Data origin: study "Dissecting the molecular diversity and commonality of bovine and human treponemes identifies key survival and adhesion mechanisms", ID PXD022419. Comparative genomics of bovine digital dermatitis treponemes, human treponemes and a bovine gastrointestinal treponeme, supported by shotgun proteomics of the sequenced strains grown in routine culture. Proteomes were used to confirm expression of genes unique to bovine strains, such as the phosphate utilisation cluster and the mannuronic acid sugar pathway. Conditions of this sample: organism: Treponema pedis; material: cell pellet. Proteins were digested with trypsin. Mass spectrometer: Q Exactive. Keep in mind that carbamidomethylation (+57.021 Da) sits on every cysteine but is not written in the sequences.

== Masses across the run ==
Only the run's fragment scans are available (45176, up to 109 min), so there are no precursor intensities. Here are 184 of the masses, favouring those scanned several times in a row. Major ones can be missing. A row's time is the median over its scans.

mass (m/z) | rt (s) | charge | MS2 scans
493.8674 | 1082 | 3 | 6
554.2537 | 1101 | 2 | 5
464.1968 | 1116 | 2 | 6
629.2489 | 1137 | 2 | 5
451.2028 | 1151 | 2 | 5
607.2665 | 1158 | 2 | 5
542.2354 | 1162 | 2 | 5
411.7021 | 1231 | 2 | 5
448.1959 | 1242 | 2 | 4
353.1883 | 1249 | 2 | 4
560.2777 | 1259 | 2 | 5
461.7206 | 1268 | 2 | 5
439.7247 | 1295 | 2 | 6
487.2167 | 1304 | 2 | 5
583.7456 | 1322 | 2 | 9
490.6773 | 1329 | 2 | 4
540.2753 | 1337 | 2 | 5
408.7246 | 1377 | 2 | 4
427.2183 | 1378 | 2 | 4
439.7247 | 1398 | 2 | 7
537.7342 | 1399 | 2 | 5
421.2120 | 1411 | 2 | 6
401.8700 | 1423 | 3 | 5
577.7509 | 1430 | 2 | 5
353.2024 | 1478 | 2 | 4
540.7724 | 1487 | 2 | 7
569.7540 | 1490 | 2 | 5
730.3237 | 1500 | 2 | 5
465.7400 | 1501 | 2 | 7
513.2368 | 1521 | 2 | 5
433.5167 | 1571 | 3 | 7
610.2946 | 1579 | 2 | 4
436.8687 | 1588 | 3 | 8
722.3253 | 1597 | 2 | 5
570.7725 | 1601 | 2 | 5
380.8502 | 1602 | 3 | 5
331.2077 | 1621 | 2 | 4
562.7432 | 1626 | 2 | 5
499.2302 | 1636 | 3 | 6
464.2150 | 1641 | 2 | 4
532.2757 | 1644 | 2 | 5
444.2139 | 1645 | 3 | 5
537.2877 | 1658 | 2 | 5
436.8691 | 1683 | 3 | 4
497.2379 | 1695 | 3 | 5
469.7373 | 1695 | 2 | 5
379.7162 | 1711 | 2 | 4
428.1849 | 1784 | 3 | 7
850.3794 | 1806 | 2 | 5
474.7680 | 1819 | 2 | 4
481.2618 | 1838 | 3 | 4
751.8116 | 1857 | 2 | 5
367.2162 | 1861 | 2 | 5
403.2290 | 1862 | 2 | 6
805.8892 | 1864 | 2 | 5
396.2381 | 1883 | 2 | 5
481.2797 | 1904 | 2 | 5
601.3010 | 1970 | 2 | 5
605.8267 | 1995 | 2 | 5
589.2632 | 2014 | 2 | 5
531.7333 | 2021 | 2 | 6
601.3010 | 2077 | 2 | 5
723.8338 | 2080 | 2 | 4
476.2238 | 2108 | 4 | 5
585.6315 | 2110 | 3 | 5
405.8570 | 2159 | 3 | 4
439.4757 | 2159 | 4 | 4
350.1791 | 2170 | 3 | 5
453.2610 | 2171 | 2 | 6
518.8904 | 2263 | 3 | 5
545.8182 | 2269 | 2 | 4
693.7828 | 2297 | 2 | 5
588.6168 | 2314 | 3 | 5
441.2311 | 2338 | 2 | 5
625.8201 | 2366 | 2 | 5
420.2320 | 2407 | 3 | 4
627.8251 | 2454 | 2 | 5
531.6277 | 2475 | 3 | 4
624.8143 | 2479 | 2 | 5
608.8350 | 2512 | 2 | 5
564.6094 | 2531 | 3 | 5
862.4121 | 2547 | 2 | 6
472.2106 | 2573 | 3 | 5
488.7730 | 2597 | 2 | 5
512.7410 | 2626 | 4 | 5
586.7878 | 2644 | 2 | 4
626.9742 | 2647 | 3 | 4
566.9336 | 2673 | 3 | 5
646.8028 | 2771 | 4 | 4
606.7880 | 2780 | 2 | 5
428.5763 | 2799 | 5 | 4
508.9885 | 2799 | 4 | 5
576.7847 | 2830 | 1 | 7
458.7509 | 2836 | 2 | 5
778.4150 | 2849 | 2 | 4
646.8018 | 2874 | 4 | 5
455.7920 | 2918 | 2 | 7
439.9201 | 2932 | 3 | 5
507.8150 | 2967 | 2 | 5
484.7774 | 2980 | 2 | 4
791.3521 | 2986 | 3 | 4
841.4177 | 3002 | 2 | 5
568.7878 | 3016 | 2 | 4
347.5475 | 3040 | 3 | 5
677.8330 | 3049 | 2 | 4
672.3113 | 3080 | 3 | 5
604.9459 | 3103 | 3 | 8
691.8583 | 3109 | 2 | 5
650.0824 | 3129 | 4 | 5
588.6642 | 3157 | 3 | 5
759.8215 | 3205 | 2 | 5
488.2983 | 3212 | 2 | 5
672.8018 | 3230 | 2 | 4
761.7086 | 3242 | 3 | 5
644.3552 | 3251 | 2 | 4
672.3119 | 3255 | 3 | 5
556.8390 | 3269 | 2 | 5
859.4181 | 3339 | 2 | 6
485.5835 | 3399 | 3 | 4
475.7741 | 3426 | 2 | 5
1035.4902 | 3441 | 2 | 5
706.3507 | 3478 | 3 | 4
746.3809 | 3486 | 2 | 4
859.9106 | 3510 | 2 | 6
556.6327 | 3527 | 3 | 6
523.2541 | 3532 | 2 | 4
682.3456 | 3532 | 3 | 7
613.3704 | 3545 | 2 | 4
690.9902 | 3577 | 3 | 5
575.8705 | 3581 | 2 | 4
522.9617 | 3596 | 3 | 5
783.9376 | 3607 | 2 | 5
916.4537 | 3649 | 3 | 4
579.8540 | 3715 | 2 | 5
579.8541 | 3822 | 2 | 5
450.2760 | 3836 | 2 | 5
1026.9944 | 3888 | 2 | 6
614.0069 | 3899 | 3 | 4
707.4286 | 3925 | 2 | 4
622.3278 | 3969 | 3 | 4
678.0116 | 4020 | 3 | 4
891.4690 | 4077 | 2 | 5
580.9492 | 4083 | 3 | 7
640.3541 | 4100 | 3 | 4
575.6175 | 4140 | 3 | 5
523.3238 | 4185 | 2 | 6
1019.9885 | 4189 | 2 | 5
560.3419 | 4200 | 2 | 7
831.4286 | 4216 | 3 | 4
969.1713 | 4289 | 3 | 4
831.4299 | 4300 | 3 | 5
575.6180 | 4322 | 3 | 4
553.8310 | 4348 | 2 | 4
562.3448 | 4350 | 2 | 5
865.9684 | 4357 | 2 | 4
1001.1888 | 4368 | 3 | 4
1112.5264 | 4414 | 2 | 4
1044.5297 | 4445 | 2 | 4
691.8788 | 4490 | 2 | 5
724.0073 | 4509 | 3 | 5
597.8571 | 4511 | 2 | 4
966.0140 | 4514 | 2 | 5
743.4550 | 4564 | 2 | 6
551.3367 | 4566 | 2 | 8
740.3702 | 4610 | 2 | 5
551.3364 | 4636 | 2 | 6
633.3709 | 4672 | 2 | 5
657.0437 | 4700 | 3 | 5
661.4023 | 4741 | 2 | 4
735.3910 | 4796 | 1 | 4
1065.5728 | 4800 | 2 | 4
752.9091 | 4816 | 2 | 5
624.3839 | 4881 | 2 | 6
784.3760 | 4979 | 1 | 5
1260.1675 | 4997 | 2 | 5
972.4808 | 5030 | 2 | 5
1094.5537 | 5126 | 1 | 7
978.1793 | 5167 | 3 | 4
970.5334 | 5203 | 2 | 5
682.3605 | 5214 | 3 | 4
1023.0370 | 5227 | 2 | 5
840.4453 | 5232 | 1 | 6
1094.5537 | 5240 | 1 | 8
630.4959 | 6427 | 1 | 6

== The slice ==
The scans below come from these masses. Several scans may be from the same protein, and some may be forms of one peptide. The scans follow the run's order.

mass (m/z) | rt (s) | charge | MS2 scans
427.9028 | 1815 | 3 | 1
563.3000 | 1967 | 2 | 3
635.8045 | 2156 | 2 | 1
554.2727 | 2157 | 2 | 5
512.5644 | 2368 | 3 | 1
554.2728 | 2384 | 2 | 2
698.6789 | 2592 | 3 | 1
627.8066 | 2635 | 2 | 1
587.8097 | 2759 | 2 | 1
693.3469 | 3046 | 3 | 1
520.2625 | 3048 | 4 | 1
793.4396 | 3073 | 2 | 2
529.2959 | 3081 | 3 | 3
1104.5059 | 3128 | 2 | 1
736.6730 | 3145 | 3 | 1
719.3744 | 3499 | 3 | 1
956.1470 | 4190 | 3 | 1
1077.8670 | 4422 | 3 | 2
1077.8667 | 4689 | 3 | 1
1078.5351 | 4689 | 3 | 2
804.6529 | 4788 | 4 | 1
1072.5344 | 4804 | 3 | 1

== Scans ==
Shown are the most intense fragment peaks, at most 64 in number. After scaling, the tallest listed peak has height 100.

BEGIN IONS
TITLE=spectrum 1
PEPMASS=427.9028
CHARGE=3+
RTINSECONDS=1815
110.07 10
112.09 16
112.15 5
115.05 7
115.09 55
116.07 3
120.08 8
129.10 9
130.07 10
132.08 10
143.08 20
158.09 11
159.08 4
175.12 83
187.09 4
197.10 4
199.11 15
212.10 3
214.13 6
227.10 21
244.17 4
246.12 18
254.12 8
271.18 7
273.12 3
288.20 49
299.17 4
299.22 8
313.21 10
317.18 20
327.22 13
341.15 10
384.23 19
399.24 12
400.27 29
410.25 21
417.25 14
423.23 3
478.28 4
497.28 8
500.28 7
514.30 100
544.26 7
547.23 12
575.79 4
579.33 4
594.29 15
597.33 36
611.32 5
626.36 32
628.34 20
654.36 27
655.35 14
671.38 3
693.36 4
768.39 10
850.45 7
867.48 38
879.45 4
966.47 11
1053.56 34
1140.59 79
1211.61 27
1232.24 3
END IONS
Best candidate: RGLTPENPELR
How sure: confident, 99%
Assignments:
  112.09 Imm-R-NH3
  158.09 y1-NH3
  175.12 y1
  197.10 b2-NH3
  214.13 b2
  271.18 y2-NH3
  288.20 y2
  299.22 a3
  327.22 b3
  341.15 int(PEN)
  399.24 y3-H2O
  410.25 b4-H2O
  417.25 y3
  497.28 y4-NH3
  514.30 y4
  611.32 y5-NH3
  626.36 a6
  628.34 y5
  654.36 b6
Likely co-fragmented peptide: AASWNRPPIDR [z=3] - b2 143.08, y4 500.28, y5 597.33, y7 867.48, y8 1053.56, y9 1140.59

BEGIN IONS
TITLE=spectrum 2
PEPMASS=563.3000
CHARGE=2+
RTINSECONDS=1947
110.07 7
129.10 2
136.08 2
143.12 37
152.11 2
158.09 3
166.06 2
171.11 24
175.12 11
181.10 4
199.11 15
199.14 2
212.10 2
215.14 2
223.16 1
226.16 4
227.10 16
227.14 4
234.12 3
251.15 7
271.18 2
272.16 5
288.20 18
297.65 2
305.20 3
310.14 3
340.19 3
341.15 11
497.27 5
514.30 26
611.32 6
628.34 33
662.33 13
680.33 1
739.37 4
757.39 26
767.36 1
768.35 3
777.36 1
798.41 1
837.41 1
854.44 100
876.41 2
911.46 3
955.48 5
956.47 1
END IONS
Against scan 1, the neutral mass is about 156.10 Da lighter. The peaks in common include that scan's y1, y2, y4 and y5. Shifted by that mass: that scan's b3 to 171.11 (b2 here).
Best candidate: GLTPENPELR
How sure: confident, 99%
Assignments:
  143.12 a2
  158.09 y1-NH3
  171.11 b2
  175.12 y1
  181.10 int(TP-H2O)
  199.11 int(TP)
  212.10 int(NP)
  215.14 int(LT)
  227.10 int(PE)
  271.18 y2-NH3
  272.16 b3
  288.20 y2
  340.19 int(PEL)
  341.15 int(PEN)
  497.27 y4-NH3
  514.30 y4
  611.32 y5-NH3
  628.34 y5
  680.33 int(PENPEL)
  739.37 y6-H2O
  757.39 y6
  837.41 y7-NH3
  854.44 y7
  955.48 y8

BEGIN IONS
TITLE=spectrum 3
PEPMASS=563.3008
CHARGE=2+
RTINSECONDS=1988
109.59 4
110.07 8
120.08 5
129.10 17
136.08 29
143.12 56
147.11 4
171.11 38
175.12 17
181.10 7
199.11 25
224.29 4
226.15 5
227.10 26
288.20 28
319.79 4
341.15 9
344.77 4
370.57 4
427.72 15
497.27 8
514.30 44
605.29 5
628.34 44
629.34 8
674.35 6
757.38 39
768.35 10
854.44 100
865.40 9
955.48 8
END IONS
Same precursor as scan 2. The peaks in common include that scan's b2, y1, y2, y4, y5, y6, y7 and y8.
Best candidate: GLTPENPELR
How sure: confident, 99%
Assignments:
  143.12 a2
  171.11 b2
  175.12 y1
  181.10 int(TP-H2O)
  199.11 int(TP)
  227.10 int(PE)
  288.20 y2
  341.15 int(PEN)
  427.72 y7^2+
  497.27 y4-NH3
  514.30 y4
  628.34 y5
  757.38 y6
  854.44 y7
  955.48 y8

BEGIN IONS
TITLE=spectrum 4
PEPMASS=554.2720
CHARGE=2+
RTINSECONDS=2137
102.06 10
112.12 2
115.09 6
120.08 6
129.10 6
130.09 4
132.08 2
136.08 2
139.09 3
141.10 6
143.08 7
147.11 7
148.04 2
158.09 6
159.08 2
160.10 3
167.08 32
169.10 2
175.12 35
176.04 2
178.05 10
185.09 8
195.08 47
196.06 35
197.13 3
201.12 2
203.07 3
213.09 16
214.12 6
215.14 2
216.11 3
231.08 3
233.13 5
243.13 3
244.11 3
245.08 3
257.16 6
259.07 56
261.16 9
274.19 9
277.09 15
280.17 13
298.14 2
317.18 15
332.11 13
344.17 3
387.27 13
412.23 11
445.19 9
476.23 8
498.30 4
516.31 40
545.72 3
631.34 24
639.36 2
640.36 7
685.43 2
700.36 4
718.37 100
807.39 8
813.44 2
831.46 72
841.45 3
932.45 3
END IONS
Best candidate: EM(+15.99)ISDELVR
How sure: confident, 99%
Assignments:
  102.06 a1
  158.09 y1-NH3
  175.12 y1
  201.12 int(IS)
  203.07 int(SD)
  213.09 b2-CH4SO
  215.14 int(EL-CO)
  243.13 int(EL)
  245.08 int(DE)
  257.16 y2-NH3
  259.07 b2-H2O
  274.19 y2
  277.09 b2
  332.11 int(SDE)
  387.27 y3
  445.19 int(ISDE)
  498.30 y4-H2O
  516.31 y4
  631.34 y5
  700.36 y6-H2O
  718.37 y6
  813.44 y7-H2O
  831.46 y7

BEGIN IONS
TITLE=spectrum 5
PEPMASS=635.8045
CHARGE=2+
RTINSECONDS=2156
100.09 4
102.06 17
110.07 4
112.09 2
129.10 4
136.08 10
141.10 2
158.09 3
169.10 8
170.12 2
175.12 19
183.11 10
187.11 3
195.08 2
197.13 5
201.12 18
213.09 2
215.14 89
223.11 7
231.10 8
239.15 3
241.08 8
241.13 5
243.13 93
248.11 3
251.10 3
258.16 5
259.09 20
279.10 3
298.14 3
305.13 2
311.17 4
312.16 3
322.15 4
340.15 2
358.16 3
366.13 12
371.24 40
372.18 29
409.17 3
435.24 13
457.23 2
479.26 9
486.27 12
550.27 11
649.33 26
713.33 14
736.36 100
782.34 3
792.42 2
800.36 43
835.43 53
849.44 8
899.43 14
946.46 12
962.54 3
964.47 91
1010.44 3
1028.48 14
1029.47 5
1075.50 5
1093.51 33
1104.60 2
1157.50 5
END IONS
Best candidate: IEEVSYDIM(+15.99)R
How sure: confident, 99%
Assignments:
  102.06 Imm-E
  112.09 Imm-R-NH3
  136.08 Imm-Y
  158.09 y1-NH3
  175.12 y1
  215.14 a2
  243.13 b2
  258.16 y2-CH4SO
  305.13 y2-NH3
  322.15 y2
  340.15 int(EEV-H2O)
  358.16 int(EEV)
  366.13 int(SYD)
  371.24 y3-CH4SO
  372.18 b3
  435.24 y3
  486.27 y4-CH4SO
  550.27 y4
  649.33 y5-CH4SO
  713.33 y5
  736.36 y6-CH4SO
  782.34 y6-H2O
  800.36 y6
  835.43 y7-CH4SO
  899.43 y7
  964.47 y8-CH4SO
  1028.48 y8
  1093.51 y9-CH4SO
  1157.50 y9

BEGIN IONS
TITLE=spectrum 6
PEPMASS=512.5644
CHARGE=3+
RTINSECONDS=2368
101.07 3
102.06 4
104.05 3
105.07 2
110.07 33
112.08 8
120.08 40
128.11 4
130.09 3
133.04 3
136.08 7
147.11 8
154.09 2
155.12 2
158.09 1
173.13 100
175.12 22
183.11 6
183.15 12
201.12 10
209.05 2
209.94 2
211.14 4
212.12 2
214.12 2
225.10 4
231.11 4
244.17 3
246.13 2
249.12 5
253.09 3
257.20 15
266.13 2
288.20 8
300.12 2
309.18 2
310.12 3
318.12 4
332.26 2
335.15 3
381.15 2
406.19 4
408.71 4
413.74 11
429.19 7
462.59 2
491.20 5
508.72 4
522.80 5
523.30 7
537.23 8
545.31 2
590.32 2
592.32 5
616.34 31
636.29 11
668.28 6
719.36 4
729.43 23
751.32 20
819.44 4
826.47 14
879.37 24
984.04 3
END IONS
Best candidate: SIFGDHQDVMACR
How sure: confident, 99%
Assignments:
  101.07 Imm-Q
  104.05 Imm-M
  110.07 Imm-H
  120.08 Imm-F
  133.04 Imm-C(cam)
  158.09 y1-NH3
  173.13 a2
  175.12 y1
  183.11 b2-H2O
  201.12 b2
  225.10 int(DH-CO)
  231.11 int(VM)
  253.09 int(DH)
  266.13 int(HQ)
  310.12 int(GDH)
  318.12 y2-NH3
  335.15 y2
  381.15 int(DHQ)
  406.19 y3
  508.72 y8^2+
  537.23 y4
  636.29 y5
  668.28 y11^2+
  751.32 y6
  879.37 y7

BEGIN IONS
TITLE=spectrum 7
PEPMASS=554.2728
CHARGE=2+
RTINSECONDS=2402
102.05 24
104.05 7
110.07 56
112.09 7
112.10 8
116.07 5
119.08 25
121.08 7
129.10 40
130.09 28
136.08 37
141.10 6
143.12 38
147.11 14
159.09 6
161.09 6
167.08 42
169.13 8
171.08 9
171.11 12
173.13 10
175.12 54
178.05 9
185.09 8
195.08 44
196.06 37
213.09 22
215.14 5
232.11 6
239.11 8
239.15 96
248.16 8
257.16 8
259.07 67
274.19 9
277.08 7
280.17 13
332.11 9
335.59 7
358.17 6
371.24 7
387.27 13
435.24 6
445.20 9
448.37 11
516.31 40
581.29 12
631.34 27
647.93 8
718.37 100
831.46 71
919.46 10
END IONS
The same precursor as scan 4, but 4 min later. Shared peaks include that scan's b2, y1, y2, y3, y4, y5, y6 and y7.
Best candidate: EM(+15.99)ISDELVR
How sure: confident, 99%
Assignments:
  102.05 a1
  104.05 Imm-M
  112.09 Imm-R-NH3
  175.12 y1
  213.09 b2-CH4SO
  257.16 y2-NH3
  259.07 b2-H2O
  274.19 y2
  277.08 b2
  332.11 int(SDE)
  387.27 y3
  516.31 y4
  631.34 y5
  718.37 y6
  831.46 y7

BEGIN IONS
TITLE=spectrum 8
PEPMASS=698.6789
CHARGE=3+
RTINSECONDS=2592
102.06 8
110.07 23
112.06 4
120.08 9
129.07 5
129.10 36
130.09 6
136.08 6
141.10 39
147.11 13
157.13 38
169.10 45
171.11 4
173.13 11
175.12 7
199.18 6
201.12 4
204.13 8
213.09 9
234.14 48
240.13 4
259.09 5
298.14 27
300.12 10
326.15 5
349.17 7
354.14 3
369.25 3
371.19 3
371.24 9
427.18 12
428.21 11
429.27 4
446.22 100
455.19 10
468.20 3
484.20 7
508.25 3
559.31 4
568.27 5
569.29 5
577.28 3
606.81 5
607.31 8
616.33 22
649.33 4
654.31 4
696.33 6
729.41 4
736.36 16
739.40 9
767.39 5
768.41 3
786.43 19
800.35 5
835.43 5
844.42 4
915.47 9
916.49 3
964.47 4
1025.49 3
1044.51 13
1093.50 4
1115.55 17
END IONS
Best candidate: TSHEIQKIEEVSYDIM(+15.99)R
How sure: probable, 90%
Assignments:
  102.06 Imm-E
  110.07 Imm-H
  136.08 Imm-Y
  175.12 y1
  326.15 b3
  371.24 y3-CH4SO
  455.19 b4
  568.27 b5
  649.33 y5-CH4SO
  696.33 b6
  736.36 y6-CH4SO
  800.35 y6
  835.43 y7-CH4SO
  964.47 y8-CH4SO
Likely co-fragmented peptide: AIPAEEGLGLPDSK [z=2] - y1 147.11, y2 234.14, y3 349.17, y4 446.22, y5 559.31, y6 616.33, y8 786.43, y9 915.47

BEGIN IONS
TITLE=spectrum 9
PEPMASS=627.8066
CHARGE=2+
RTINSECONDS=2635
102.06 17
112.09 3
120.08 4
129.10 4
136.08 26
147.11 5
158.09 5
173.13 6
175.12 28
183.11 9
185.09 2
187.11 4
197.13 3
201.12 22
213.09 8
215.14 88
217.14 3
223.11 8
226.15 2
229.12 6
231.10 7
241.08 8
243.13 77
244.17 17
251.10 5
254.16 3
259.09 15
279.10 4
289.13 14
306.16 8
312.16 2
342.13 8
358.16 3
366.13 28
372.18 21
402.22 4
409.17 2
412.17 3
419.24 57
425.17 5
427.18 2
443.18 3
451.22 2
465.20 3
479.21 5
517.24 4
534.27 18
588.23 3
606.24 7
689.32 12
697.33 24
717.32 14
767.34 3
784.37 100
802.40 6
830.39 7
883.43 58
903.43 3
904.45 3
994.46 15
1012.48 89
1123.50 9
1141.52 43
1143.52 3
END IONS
Compared with scan 5, the neutral mass is about 16.00 Da lighter. Shared peaks include that scan's b2, b3 and y1. Moved by the same mass: scan 5's y2 to 306.16, y3 to 419.24, y4 to 534.27, y5 to 697.33, y6 to 784.37.
Best candidate: IEEVSYDIMR
How sure: confident, 99%
Assignments:
  102.06 Imm-E
  112.09 Imm-R-NH3
  136.08 Imm-Y
  158.09 y1-NH3
  175.12 y1
  187.11 int(VS)
  201.12 int(EV-CO)
  215.14 a2
  223.11 int(SY-CO)
  229.12 int(EV)
  231.10 int(EE-CO)
  241.08 int(EE-H2O)
  243.13 b2
  251.10 int(SY)
  259.09 int(EE)
  279.10 int(YD)
  289.13 y2-NH3
  306.16 y2
  358.16 int(EEV)
  366.13 int(SYD)
  372.18 b3
  402.22 y3-NH3
  419.24 y3
  465.20 int(VSYD)
  479.21 int(EVSY)
  517.24 y4-NH3
  534.27 y4
  697.33 y5
  767.34 y6-NH3
  784.37 y6
  883.43 y7
  994.46 y8-H2O
  1012.48 y8
  1123.50 y9-H2O
  1141.52 y9

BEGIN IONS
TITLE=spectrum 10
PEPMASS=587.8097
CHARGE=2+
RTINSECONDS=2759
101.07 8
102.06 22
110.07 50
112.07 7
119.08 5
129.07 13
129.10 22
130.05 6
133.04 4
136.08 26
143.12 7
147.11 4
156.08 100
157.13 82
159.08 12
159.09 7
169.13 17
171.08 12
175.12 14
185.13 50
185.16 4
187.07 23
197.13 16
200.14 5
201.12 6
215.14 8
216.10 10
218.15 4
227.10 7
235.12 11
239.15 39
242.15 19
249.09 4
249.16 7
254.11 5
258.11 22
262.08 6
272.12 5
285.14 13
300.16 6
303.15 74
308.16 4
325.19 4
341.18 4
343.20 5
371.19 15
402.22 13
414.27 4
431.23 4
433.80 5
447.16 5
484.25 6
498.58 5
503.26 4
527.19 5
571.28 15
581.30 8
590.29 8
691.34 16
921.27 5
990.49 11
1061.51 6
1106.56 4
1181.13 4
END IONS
Best candidate: IAGELTSTVFH
How sure: confident, 99%
Assignments:
  101.07 int(AG-CO)
  102.06 Imm-E
  110.07 Imm-H
  129.07 int(AG)
  156.08 y1
  157.13 a2
  159.08 int(GE-CO)
  185.13 b2
  187.07 int(GE)
  197.13 int(LT-H2O)
  201.12 int(TV)
  215.14 int(LT)
  242.15 b3
  258.11 int(AGE)
  285.14 y2-H2O
  300.16 int(GEL)
  303.15 y2
  343.20 a4
  371.19 b4
  402.22 y3
  503.26 y4
  590.29 y5
  691.34 y6
  990.49 y9

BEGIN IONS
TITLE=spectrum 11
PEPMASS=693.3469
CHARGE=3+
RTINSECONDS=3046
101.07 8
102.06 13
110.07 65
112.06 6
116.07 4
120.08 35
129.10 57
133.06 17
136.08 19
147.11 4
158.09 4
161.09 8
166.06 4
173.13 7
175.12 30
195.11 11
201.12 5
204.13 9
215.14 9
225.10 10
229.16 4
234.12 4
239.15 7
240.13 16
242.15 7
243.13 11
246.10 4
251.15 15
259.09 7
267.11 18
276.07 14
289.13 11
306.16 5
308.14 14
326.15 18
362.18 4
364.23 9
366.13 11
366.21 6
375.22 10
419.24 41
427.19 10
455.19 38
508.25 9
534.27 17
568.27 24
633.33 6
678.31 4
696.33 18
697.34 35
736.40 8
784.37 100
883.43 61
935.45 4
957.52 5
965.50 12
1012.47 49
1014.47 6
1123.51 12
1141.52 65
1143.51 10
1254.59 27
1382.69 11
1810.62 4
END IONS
Compared with scan 8, this peptide measures about 16.00 Da lighter. Recurring here: scan 8's b3, b4, b5, b6 and y1. Moved by the same mass: that scan's y6 to 784.37.
Best candidate: TSHEIQKIEEVSYDIMR
How sure: confident, 99%
Assignments:
  101.07 Imm-Q
  102.06 Imm-E
  110.07 Imm-H
  136.08 Imm-Y
  158.09 y1-NH3
  161.09 a2
  175.12 y1
  215.14 int(EI-CO)
  225.10 int(SH)
  242.15 int(IQ)
  243.13 int(EI)
  259.09 int(EE)
  267.11 int(HE)
  289.13 y2-NH3
  306.16 y2
  308.14 b3-H2O
  326.15 b3
  366.13 int(SYD)
  419.24 y3
  427.19 a4
  455.19 b4
  508.25 int(HEIQ)
  534.27 y4
  568.27 b5
  678.31 b6-H2O
  696.33 b6
  697.34 y5
  784.37 y6
  883.43 y7
  1012.47 y8
  1123.51 y9-H2O
  1141.52 y9
  1254.59 y10
  1382.69 y11

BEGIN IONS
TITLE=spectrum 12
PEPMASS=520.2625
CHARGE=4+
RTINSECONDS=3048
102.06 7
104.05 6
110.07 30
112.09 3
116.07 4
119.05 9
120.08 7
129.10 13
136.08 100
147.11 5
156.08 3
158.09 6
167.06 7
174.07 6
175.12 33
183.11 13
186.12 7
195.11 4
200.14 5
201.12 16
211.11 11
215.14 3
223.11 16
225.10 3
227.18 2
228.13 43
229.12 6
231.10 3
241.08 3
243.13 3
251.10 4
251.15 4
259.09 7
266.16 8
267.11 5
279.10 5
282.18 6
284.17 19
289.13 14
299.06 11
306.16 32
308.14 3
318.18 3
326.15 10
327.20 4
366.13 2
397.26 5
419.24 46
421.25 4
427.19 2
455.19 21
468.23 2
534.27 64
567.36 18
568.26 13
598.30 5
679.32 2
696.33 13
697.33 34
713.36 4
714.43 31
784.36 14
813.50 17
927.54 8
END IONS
The same neutral mass as scan 11, in a different charge state and at about the same time. Recurring here: scan 11's b5, b6, y1, y2, y3, y4, y5 and y6.
Best candidate: TSHEIQKIEEVSYDIMR
How sure: confident, 99%
Assignments:
  102.06 Imm-E
  104.05 Imm-M
  110.07 Imm-H
  112.09 Imm-R-NH3
  136.08 Imm-Y
  158.09 y1-NH3
  175.12 y1
  201.12 int(EV-CO)
  211.11 int(EV-H2O)
  215.14 int(EI-CO)
  223.11 int(SY-CO)
  225.10 int(SH)
  229.12 int(EV)
  231.10 int(EE-CO)
  241.08 int(EE-H2O)
  243.13 int(EI)
  251.10 int(SY)
  259.09 int(EE)
  267.11 int(HE)
  279.10 int(YD)
  289.13 y2-NH3
  306.16 y2
  308.14 b3-H2O
  326.15 b3
  366.13 int(SYD)
  419.24 y3
  427.19 a4
  455.19 b4
  534.27 y4
  568.26 b5
  598.30 b10^2+
  696.33 b6
  697.33 y5
  784.36 y6

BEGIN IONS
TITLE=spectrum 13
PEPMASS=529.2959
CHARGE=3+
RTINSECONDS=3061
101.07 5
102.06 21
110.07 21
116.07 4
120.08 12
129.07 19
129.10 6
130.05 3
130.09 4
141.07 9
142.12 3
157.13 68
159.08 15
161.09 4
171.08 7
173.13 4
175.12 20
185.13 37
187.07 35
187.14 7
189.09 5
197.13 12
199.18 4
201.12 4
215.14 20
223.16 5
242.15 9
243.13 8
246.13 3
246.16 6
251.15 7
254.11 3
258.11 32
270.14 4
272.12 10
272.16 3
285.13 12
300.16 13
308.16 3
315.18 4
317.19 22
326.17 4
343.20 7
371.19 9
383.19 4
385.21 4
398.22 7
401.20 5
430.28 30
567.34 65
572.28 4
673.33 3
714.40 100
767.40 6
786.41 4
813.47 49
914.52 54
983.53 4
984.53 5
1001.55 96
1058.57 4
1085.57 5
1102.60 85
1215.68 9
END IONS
Compared with scan 10, this peptide measures about 411.26 Da heavier. The peaks in common include that scan's b2, b3 and b4. Moved by the same mass: scan 10's y1 to 567.34 (y5 here), y2 to 714.40 (y6 here), y3 to 813.47 (y7 here), y4 to 914.52 (y8 here), y5 to 1001.55 (y9 here).
Best candidate: IAGELTSTVFHIAAR
How sure: confident, 99%
Assignments:
  101.07 int(AG-CO)
  102.06 Imm-E
  110.07 Imm-H
  120.08 Imm-F
  129.07 int(AG)
  157.13 a2
  159.08 int(GE-CO)
  161.09 int(TS-CO)
  171.08 int(TS-H2O)
  173.13 int(TV-CO)
  175.12 y1
  185.13 b2
  187.07 int(GE)
  187.14 int(LT-CO)
  189.09 int(TS)
  197.13 int(LT-H2O)
  201.12 int(TV)
  215.14 int(LT)
  223.16 int(HI-CO)
  242.15 b3
  243.13 int(EL)
  246.16 y2
  251.15 int(HI)
  258.11 int(AGE)
  285.13 int(FH)
  300.16 int(GEL)
  317.19 y3
  343.20 a4
  371.19 b4
  398.22 int(FHI)
  401.20 int(GELT)
  430.28 y4
  567.34 y5
  714.40 y6
  813.47 y7
  914.52 y8
  983.53 y9-H2O
  984.53 y9-NH3
  1001.55 y9
  1085.57 y10-NH3
  1102.60 y10
  1215.68 y11

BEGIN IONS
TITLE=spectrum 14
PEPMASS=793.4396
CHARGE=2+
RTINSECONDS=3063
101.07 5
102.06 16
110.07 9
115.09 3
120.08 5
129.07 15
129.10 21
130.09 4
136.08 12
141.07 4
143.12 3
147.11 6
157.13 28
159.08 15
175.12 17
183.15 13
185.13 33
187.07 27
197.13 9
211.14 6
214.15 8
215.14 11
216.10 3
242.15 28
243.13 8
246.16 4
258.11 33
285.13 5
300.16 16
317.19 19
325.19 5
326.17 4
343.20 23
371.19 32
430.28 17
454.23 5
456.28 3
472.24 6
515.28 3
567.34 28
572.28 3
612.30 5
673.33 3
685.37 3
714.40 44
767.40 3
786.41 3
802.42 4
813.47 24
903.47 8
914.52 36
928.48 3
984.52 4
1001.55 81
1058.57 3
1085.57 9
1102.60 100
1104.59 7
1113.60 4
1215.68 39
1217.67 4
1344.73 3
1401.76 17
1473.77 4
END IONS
Same neutral mass as scan 13, at another charge and at about the same time. Shared peaks include that scan's y4, y5, y6, y7, y8, y9, y10 and y11.
Best candidate: IAGELTSTVFHIAAR
How sure: confident, 99%
Assignments:
  101.07 int(AG-CO)
  102.06 Imm-E
  110.07 Imm-H
  120.08 Imm-F
  129.07 int(AG)
  157.13 a2
  159.08 int(GE-CO)
  175.12 y1
  185.13 b2
  187.07 int(GE)
  197.13 int(LT-H2O)
  214.15 a3
  215.14 int(LT)
  242.15 b3
  243.13 int(EL)
  246.16 y2
  258.11 int(AGE)
  285.13 int(FH)
  300.16 int(GEL)
  317.19 y3
  343.20 a4
  371.19 b4
  430.28 y4
  567.34 y5
  714.40 y6
  813.47 y7
  914.52 y8
  984.52 y9-NH3
  1001.55 y9
  1085.57 y10-NH3
  1102.60 y10
  1215.68 y11
  1344.73 y12
  1401.76 y13

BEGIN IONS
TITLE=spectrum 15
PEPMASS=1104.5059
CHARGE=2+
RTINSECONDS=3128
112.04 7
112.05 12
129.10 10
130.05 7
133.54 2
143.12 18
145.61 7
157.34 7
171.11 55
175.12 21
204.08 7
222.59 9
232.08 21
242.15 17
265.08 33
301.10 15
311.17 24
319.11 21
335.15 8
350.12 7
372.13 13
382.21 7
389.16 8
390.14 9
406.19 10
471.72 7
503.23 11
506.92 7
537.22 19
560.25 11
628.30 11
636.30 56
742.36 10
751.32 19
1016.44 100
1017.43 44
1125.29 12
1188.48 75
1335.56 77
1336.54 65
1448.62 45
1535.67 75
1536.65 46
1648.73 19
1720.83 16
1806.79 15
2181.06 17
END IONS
Relative to scan 6, the neutral mass is about 672.33 Da heavier. Shared peaks include that scan's y1, y2, y3, y4, y5 and y6.
Best candidate: AVACSALSIFGDHQDVMACR
How sure: confident, 99%
Assignments:
  143.12 a2
  171.11 b2
  175.12 y1
  204.08 int(AC-CO)
  232.08 int(AC)
  242.15 b3
  301.10 int(ACS-H2O)
  319.11 int(ACS)
  335.15 y2
  389.16 y3-NH3
  390.14 int(ACSA)
  406.19 y3
  537.22 y4
  560.25 b6
  636.30 y5
  742.36 b8-H2O
  751.32 y6
  1016.44 y8
  1017.43 b19^2+
  1188.48 y10
  1335.56 y11
  1448.62 y12
  1535.67 y13
  1648.73 y14
  1806.79 y16

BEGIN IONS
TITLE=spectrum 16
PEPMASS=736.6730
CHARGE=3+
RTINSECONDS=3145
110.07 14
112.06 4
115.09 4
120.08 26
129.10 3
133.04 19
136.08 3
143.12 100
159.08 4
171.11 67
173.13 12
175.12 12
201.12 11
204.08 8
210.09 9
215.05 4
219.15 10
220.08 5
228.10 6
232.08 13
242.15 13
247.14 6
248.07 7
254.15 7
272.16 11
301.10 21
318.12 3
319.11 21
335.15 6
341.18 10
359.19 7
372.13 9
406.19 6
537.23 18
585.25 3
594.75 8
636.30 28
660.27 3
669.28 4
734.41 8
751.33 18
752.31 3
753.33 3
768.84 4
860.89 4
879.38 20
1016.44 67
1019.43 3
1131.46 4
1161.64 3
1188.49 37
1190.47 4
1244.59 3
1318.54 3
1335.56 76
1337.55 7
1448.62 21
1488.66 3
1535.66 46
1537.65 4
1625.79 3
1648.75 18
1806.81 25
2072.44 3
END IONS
Same neutral mass as scan 15, in a different charge state and at about the same time. Shared peaks include scan 15's y5, y6, y8, y10, y11, y13, y14 and y16.
Best candidate: AVACSALSIFGDHQDVMACR
How sure: confident, 99%
Assignments:
  110.07 Imm-H
  120.08 Imm-F
  133.04 Imm-C(cam)
  143.12 a2
  159.08 int(SA)
  171.11 b2
  173.13 int(LS-CO)
  175.12 y1
  201.12 int(LS)
  204.08 int(AC-CO)
  220.08 int(CS-CO)
  232.08 int(AC)
  242.15 b3
  248.07 int(CS)
  254.15 int(SAL-H2O)
  272.16 int(SAL)
  301.10 int(ACS-H2O)
  318.12 y2-NH3
  319.11 int(ACS)
  335.15 y2
  359.19 int(SALS)
  406.19 y3
  537.23 y4
  594.75 y10^2+
  636.30 y5
  751.33 y6
  879.38 y7
  1016.44 y8
  1131.46 y9
  1188.49 y10
  1318.54 y11-NH3
  1335.56 y11
  1535.66 y13
  1648.75 y14
  1806.81 y16

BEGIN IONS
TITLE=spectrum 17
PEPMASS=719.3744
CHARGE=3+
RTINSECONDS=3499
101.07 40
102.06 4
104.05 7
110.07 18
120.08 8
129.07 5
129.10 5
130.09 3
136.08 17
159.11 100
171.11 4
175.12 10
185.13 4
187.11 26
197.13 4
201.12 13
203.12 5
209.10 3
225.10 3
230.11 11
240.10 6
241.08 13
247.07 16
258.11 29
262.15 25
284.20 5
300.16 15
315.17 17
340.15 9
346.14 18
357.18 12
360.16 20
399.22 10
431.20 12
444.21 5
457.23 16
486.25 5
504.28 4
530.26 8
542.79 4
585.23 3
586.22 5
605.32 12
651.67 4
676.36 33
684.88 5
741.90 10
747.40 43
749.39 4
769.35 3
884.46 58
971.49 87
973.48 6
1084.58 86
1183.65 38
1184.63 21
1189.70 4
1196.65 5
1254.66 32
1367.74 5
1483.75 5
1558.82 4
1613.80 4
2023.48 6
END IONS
Best candidate: SVQEVMDLAVISHAATLESR
How sure: confident, 99%
Assignments:
  101.07 Imm-Q
  102.06 Imm-E
  104.05 Imm-M
  110.07 Imm-H
  159.11 a2
  171.11 int(AV)
  175.12 y1
  185.13 int(LA)
  187.11 b2
  201.12 int(IS)
  209.10 int(HA)
  225.10 int(SH)
  230.11 int(QE-CO)
  240.10 int(QE-H2O)
  247.07 int(MD)
  258.11 int(QE)
  262.15 y2
  284.20 int(LAV)
  300.16 int(DLA)
  315.17 b3
  346.14 int(VMD)
  357.18 int(VQE)
  360.16 int(EVM)
  399.22 int(DLAV)
  431.20 int(MDLA)
  444.21 b4
  486.25 y9^2+
  504.28 y4
  542.79 y10^2+
  605.32 y5
  676.36 y6
  741.90 y14^2+
  747.40 y7
  884.46 y8
  971.49 y9
  1084.58 y10
  1183.65 y11

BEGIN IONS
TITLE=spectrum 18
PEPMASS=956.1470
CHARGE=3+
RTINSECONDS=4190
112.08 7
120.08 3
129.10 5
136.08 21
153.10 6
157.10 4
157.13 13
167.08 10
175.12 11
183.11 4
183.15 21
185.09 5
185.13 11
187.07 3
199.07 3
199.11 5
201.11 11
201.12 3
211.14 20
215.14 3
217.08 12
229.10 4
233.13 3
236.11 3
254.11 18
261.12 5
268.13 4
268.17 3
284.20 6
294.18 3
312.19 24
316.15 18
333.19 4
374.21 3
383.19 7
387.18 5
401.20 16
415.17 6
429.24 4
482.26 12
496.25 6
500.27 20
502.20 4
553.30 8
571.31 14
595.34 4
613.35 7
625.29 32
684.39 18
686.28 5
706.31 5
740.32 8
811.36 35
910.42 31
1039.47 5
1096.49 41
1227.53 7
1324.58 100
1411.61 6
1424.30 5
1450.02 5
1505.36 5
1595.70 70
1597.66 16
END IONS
Best candidate: ALSEVIAIYPITPSSPMGEVADEYSAR
How sure: confident, 99%
Assignments:
  136.08 Imm-Y
  157.10 int(PS-CO)
  157.13 a2
  167.08 int(PS-H2O)
  175.12 y1
  183.11 int(LS-H2O)
  183.15 int(PI-CO)
  185.09 int(PS)
  185.13 b2
  187.07 int(GE)
  199.07 int(SE-H2O)
  199.11 int(TP)
  201.12 int(LS)
  211.14 int(PI)
  215.14 int(IT)
  217.08 int(SE)
  233.13 int(YP-CO)
  261.12 int(YP)
  284.20 int(VIA)
  294.18 int(PIT-H2O)
  312.19 int(PIT)
  316.15 int(SEV)
  333.19 y3
  383.19 b4-H2O
  401.20 b4
  415.17 int(PMGE)
  429.24 int(LSEV)
  482.26 b5-H2O
  496.25 y4
  500.27 b5
  595.34 b6-H2O
  613.35 b6
  625.29 y5
  684.39 b7
  706.31 y13^2+
  740.32 y6
  811.36 y7
  910.42 y8
  1039.47 y9
  1096.49 y10
  1227.53 y11
  1324.58 y12
  1411.61 y13
  1595.70 y15

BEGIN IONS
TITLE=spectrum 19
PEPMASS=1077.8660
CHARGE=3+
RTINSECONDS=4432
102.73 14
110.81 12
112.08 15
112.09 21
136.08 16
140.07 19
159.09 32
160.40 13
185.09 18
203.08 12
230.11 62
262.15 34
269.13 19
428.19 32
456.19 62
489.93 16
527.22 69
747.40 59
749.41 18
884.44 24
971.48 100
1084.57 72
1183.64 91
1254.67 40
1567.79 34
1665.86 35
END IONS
Best candidate: QTGWAM(+15.99)LASNSVQEVMDLAVISHAATLESR
How sure: possible, 50%
Close rivals: QTGWAMLASNSVQEVM(+15.99)DLAVISHAATLESR (possible, 40%)
Assignments, taking the likeliest candidate:
  159.09 Imm-W
  230.11 b2
  262.15 y2
  269.13 b3-H2O
  456.19 b4-NH3
  527.22 b5-NH3
  747.40 y7
  884.44 y8
  971.48 y9
  1084.57 y10
  1183.64 y11
  1254.67 y12

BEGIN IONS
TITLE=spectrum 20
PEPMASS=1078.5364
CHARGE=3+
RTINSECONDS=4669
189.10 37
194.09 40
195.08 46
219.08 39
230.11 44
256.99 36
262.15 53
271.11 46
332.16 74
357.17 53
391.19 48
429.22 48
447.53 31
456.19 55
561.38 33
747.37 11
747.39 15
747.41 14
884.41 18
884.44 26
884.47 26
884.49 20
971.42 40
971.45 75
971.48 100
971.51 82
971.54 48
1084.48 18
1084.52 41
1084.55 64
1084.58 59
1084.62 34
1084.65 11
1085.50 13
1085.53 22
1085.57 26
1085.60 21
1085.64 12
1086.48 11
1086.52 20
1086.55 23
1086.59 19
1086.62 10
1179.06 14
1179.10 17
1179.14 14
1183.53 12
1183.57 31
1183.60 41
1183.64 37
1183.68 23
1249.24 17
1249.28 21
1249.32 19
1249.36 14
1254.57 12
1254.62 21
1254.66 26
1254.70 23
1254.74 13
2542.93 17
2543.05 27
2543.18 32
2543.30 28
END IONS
Best candidate: QTGWAM(+15.99)LASNSVQEVMDLAVISHAATLESR isolated at M+2
How sure: possible, 55%
Close rivals: QTGWAMLASNSVQEVM(+15.99)DLAVISHAATLESR isolated at M+2 (unlikely, 35%)
Assignments, taking the likeliest candidate:
  230.11 b2
  262.15 y2
  332.16 int(AM(+15.99)L)
  391.19 y3
  456.19 b4-NH3
  747.39 y7
  884.47 y8
  971.48 y9
  1084.58 y10
  1179.10 y22^2+
  1183.64 y11
  1254.70 y12

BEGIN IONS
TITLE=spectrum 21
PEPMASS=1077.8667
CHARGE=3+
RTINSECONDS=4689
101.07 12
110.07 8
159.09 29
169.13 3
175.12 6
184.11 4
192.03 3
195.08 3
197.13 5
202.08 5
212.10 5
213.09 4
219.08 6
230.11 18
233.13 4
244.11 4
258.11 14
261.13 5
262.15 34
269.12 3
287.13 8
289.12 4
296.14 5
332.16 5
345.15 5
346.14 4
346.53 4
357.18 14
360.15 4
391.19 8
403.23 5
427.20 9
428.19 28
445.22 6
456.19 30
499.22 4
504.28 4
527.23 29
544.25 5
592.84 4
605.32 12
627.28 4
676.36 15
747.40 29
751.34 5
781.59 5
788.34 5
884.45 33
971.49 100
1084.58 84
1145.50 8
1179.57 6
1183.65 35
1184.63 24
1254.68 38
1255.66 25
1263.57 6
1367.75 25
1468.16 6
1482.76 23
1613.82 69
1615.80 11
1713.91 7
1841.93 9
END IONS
Compared with scan 17, this peptide measures about 1075.48 Da heavier. The peaks in common include that scan's y4, y5, y6, y7, y8, y9, y10 and y11.
Best candidate: QTGWAM(+15.99)LASNSVQEVMDLAVISHAATLESR
How sure: confident, 99%
Assignments:
  101.07 a1
  110.07 Imm-H
  159.09 Imm-W
  175.12 y1
  202.08 int(SN)
  212.10 b2-H2O
  213.09 b2-NH3
  219.08 int(AM(+15.99))
  230.11 b2
  233.13 int(M(+15.99)L-CO)
  244.11 int(GW)
  258.11 int(QE)
  261.13 int(M(+15.99)L)
  262.15 y2
  269.12 b3-H2O
  287.13 b3
  289.12 int(SNS)
  332.16 int(AM(+15.99)L)
  345.15 int(TGW)
  346.14 int(VMD)
  357.18 int(VQE)
  360.15 int(ASNS)
  391.19 y3
  456.19 b4-NH3
  504.28 y4
  527.23 b5-NH3
  544.25 b5
  605.32 y5
  676.36 y6
  747.40 y7
  884.45 y8
  971.49 y9
  1084.58 y10
  1145.50 b11-H2O
  1183.65 y11
  1254.68 y12
  1367.75 y13
  1613.82 y15
  1841.93 y17

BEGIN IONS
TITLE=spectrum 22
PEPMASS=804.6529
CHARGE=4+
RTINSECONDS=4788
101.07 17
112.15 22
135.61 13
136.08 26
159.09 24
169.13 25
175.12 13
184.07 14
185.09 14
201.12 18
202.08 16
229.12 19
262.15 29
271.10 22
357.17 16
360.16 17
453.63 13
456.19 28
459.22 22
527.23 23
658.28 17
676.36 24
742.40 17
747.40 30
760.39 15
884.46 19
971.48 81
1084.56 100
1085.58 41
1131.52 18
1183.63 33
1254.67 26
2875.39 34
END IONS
Relative to scan 21, this peptide measures about 16.00 Da lighter. The peaks in common include scan 21's y2, y6, y7, y8, y9, y10, y11 and y12.
Best candidate: QTGWAMLASNSVQEVMDLAVISHAATLESR
How sure: probable, 90%
Assignments:
  101.07 a1
  159.09 Imm-W
  175.12 y1
  184.07 int(SN-H2O)
  201.12 int(IS)
  202.08 int(SN)
  229.12 int(EV)
  262.15 y2
  357.17 int(VQE)
  360.16 int(EVM)
  456.19 b4-NH3
  527.23 b5-NH3
  676.36 y6
  747.40 y7
  884.46 y8
  971.48 y9
  1084.56 y10
  1183.63 y11
  1254.67 y12

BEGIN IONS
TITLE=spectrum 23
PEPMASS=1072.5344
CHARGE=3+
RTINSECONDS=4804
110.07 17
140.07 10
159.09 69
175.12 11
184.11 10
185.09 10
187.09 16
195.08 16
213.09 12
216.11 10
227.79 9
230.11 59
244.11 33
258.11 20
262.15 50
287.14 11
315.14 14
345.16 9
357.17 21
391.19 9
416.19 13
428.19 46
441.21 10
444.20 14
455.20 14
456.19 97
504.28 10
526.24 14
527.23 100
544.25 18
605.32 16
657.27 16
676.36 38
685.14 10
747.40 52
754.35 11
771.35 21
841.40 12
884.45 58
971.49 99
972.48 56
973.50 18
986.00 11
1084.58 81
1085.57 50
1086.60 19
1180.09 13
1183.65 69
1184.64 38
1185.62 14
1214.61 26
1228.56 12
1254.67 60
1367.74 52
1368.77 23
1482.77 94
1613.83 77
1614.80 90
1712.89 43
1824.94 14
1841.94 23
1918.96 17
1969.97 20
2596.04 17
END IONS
The same neutral mass as scan 22, in a different charge state and at about the same time. Recurring here: scan 22's y2, y6, y7, y8, y9, y10, y11 and y12.
Best candidate: QTGWAMLASNSVQEVMDLAVISHAATLESR
How sure: confident, 99%
Assignments:
  110.07 Imm-H
  159.09 Imm-W
  175.12 y1
  213.09 b2-NH3
  216.11 int(GW-CO)
  230.11 b2
  244.11 int(GW)
  258.11 int(QE)
  262.15 y2
  287.14 b3
  345.16 int(TGW)
  357.17 int(VQE)
  391.19 y3
  416.19 int(TGWA)
  455.20 b4-H2O
  456.19 b4-NH3
  504.28 y4
  526.24 b5-H2O
  527.23 b5-NH3
  544.25 b5
  605.32 y5
  676.36 y6
  747.40 y7
  771.35 b7-NH3
  841.40 b8-H2O
  884.45 y8
  971.49 y9
  1084.58 y10
  1183.65 y11
  1214.61 y23^2+
  1228.56 b12-H2O
  1254.67 y12
  1367.74 y13
  1482.77 y14
  1613.83 y15
  1712.89 y16
  1824.94 y17-NH3
  1841.94 y17
  1969.97 y18

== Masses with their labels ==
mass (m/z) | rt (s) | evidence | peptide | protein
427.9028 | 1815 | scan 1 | RGLTPENPELR | Pyruvate ferredoxin/flavodoxin oxidoreductase (S6A867)
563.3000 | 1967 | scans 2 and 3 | GLTPENPELR | Pyruvate ferredoxin/flavodoxin oxidoreductase (S6A867)
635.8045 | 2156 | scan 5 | IEEVSYDIM(+15.99)R | Pyruvate ferredoxin/flavodoxin oxidoreductase (S6A867)
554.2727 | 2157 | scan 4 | EM(+15.99)ISDELVR | Pyruvate ferredoxin/flavodoxin oxidoreductase (S6A867)
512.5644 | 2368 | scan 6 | SIFGDHQDVMACR | Pyruvate ferredoxin/flavodoxin oxidoreductase (S6A867)
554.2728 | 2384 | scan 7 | EM(+15.99)ISDELVR | Pyruvate ferredoxin/flavodoxin oxidoreductase (S6A867)
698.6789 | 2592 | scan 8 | TSHEIQKIEEVSYDIM(+15.99)R | Pyruvate ferredoxin/flavodoxin oxidoreductase (S6A867)
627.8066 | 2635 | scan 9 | IEEVSYDIMR | Pyruvate ferredoxin/flavodoxin oxidoreductase (S6A867)
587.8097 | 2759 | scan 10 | IAGELTSTVFH | Pyruvate ferredoxin/flavodoxin oxidoreductase (S6A867)
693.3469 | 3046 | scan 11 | TSHEIQKIEEVSYDIMR | Pyruvate ferredoxin/flavodoxin oxidoreductase (S6A867)
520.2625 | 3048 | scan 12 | TSHEIQKIEEVSYDIMR | Pyruvate ferredoxin/flavodoxin oxidoreductase (S6A867)
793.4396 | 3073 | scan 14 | IAGELTSTVFHIAAR | Pyruvate ferredoxin/flavodoxin oxidoreductase (S6A867)
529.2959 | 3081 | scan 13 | IAGELTSTVFHIAAR | Pyruvate ferredoxin/flavodoxin oxidoreductase (S6A867)
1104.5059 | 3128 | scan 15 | AVACSALSIFGDHQDVMACR | Pyruvate ferredoxin/flavodoxin oxidoreductase (S6A867)
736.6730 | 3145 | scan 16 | AVACSALSIFGDHQDVMACR | Pyruvate ferredoxin/flavodoxin oxidoreductase (S6A867)
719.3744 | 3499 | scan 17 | SVQEVMDLAVISHAATLESR | Pyruvate ferredoxin/flavodoxin oxidoreductase (S6A867)
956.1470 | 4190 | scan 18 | ALSEVIAIYPITPSSPMGEVADEYSAR | Pyruvate ferredoxin/flavodoxin oxidoreductase (S6A867)
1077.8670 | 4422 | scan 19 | QTGWAM(+15.99)LASNSVQEVMDLAVISHAATLESR (site uncertain) | Pyruvate ferredoxin/flavodoxin oxidoreductase (S6A867)
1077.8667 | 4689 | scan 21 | QTGWAM(+15.99)LASNSVQEVMDLAVISHAATLESR | Pyruvate ferredoxin/flavodoxin oxidoreductase (S6A867)
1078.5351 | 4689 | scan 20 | QTGWAM(+15.99)LASNSVQEVMDLAVISHAATLESR isolated at M+2 (site uncertain) | Pyruvate ferredoxin/flavodoxin oxidoreductase (S6A867)
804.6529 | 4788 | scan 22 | QTGWAMLASNSVQEVMDLAVISHAATLESR | Pyruvate ferredoxin/flavodoxin oxidoreductase (S6A867)
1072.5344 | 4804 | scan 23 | QTGWAMLASNSVQEVMDLAVISHAATLESR | Pyruvate ferredoxin/flavodoxin oxidoreductase (S6A867)

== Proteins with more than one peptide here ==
- Scans 1, 2, 3, 4, 5, 6, 7, 8, 9, 10, 11, 12, 13, 14, 15, 16, 17, 18, 19, 20, 21, 22 and 23: 12 peptides of Pyruvate ferredoxin/flavodoxin oxidoreductase (TPE_0803, S6A867, Treponema pedis). These scans cover residues 14-40, 94-158, 170-195 and 200-210 of its 1178 residues.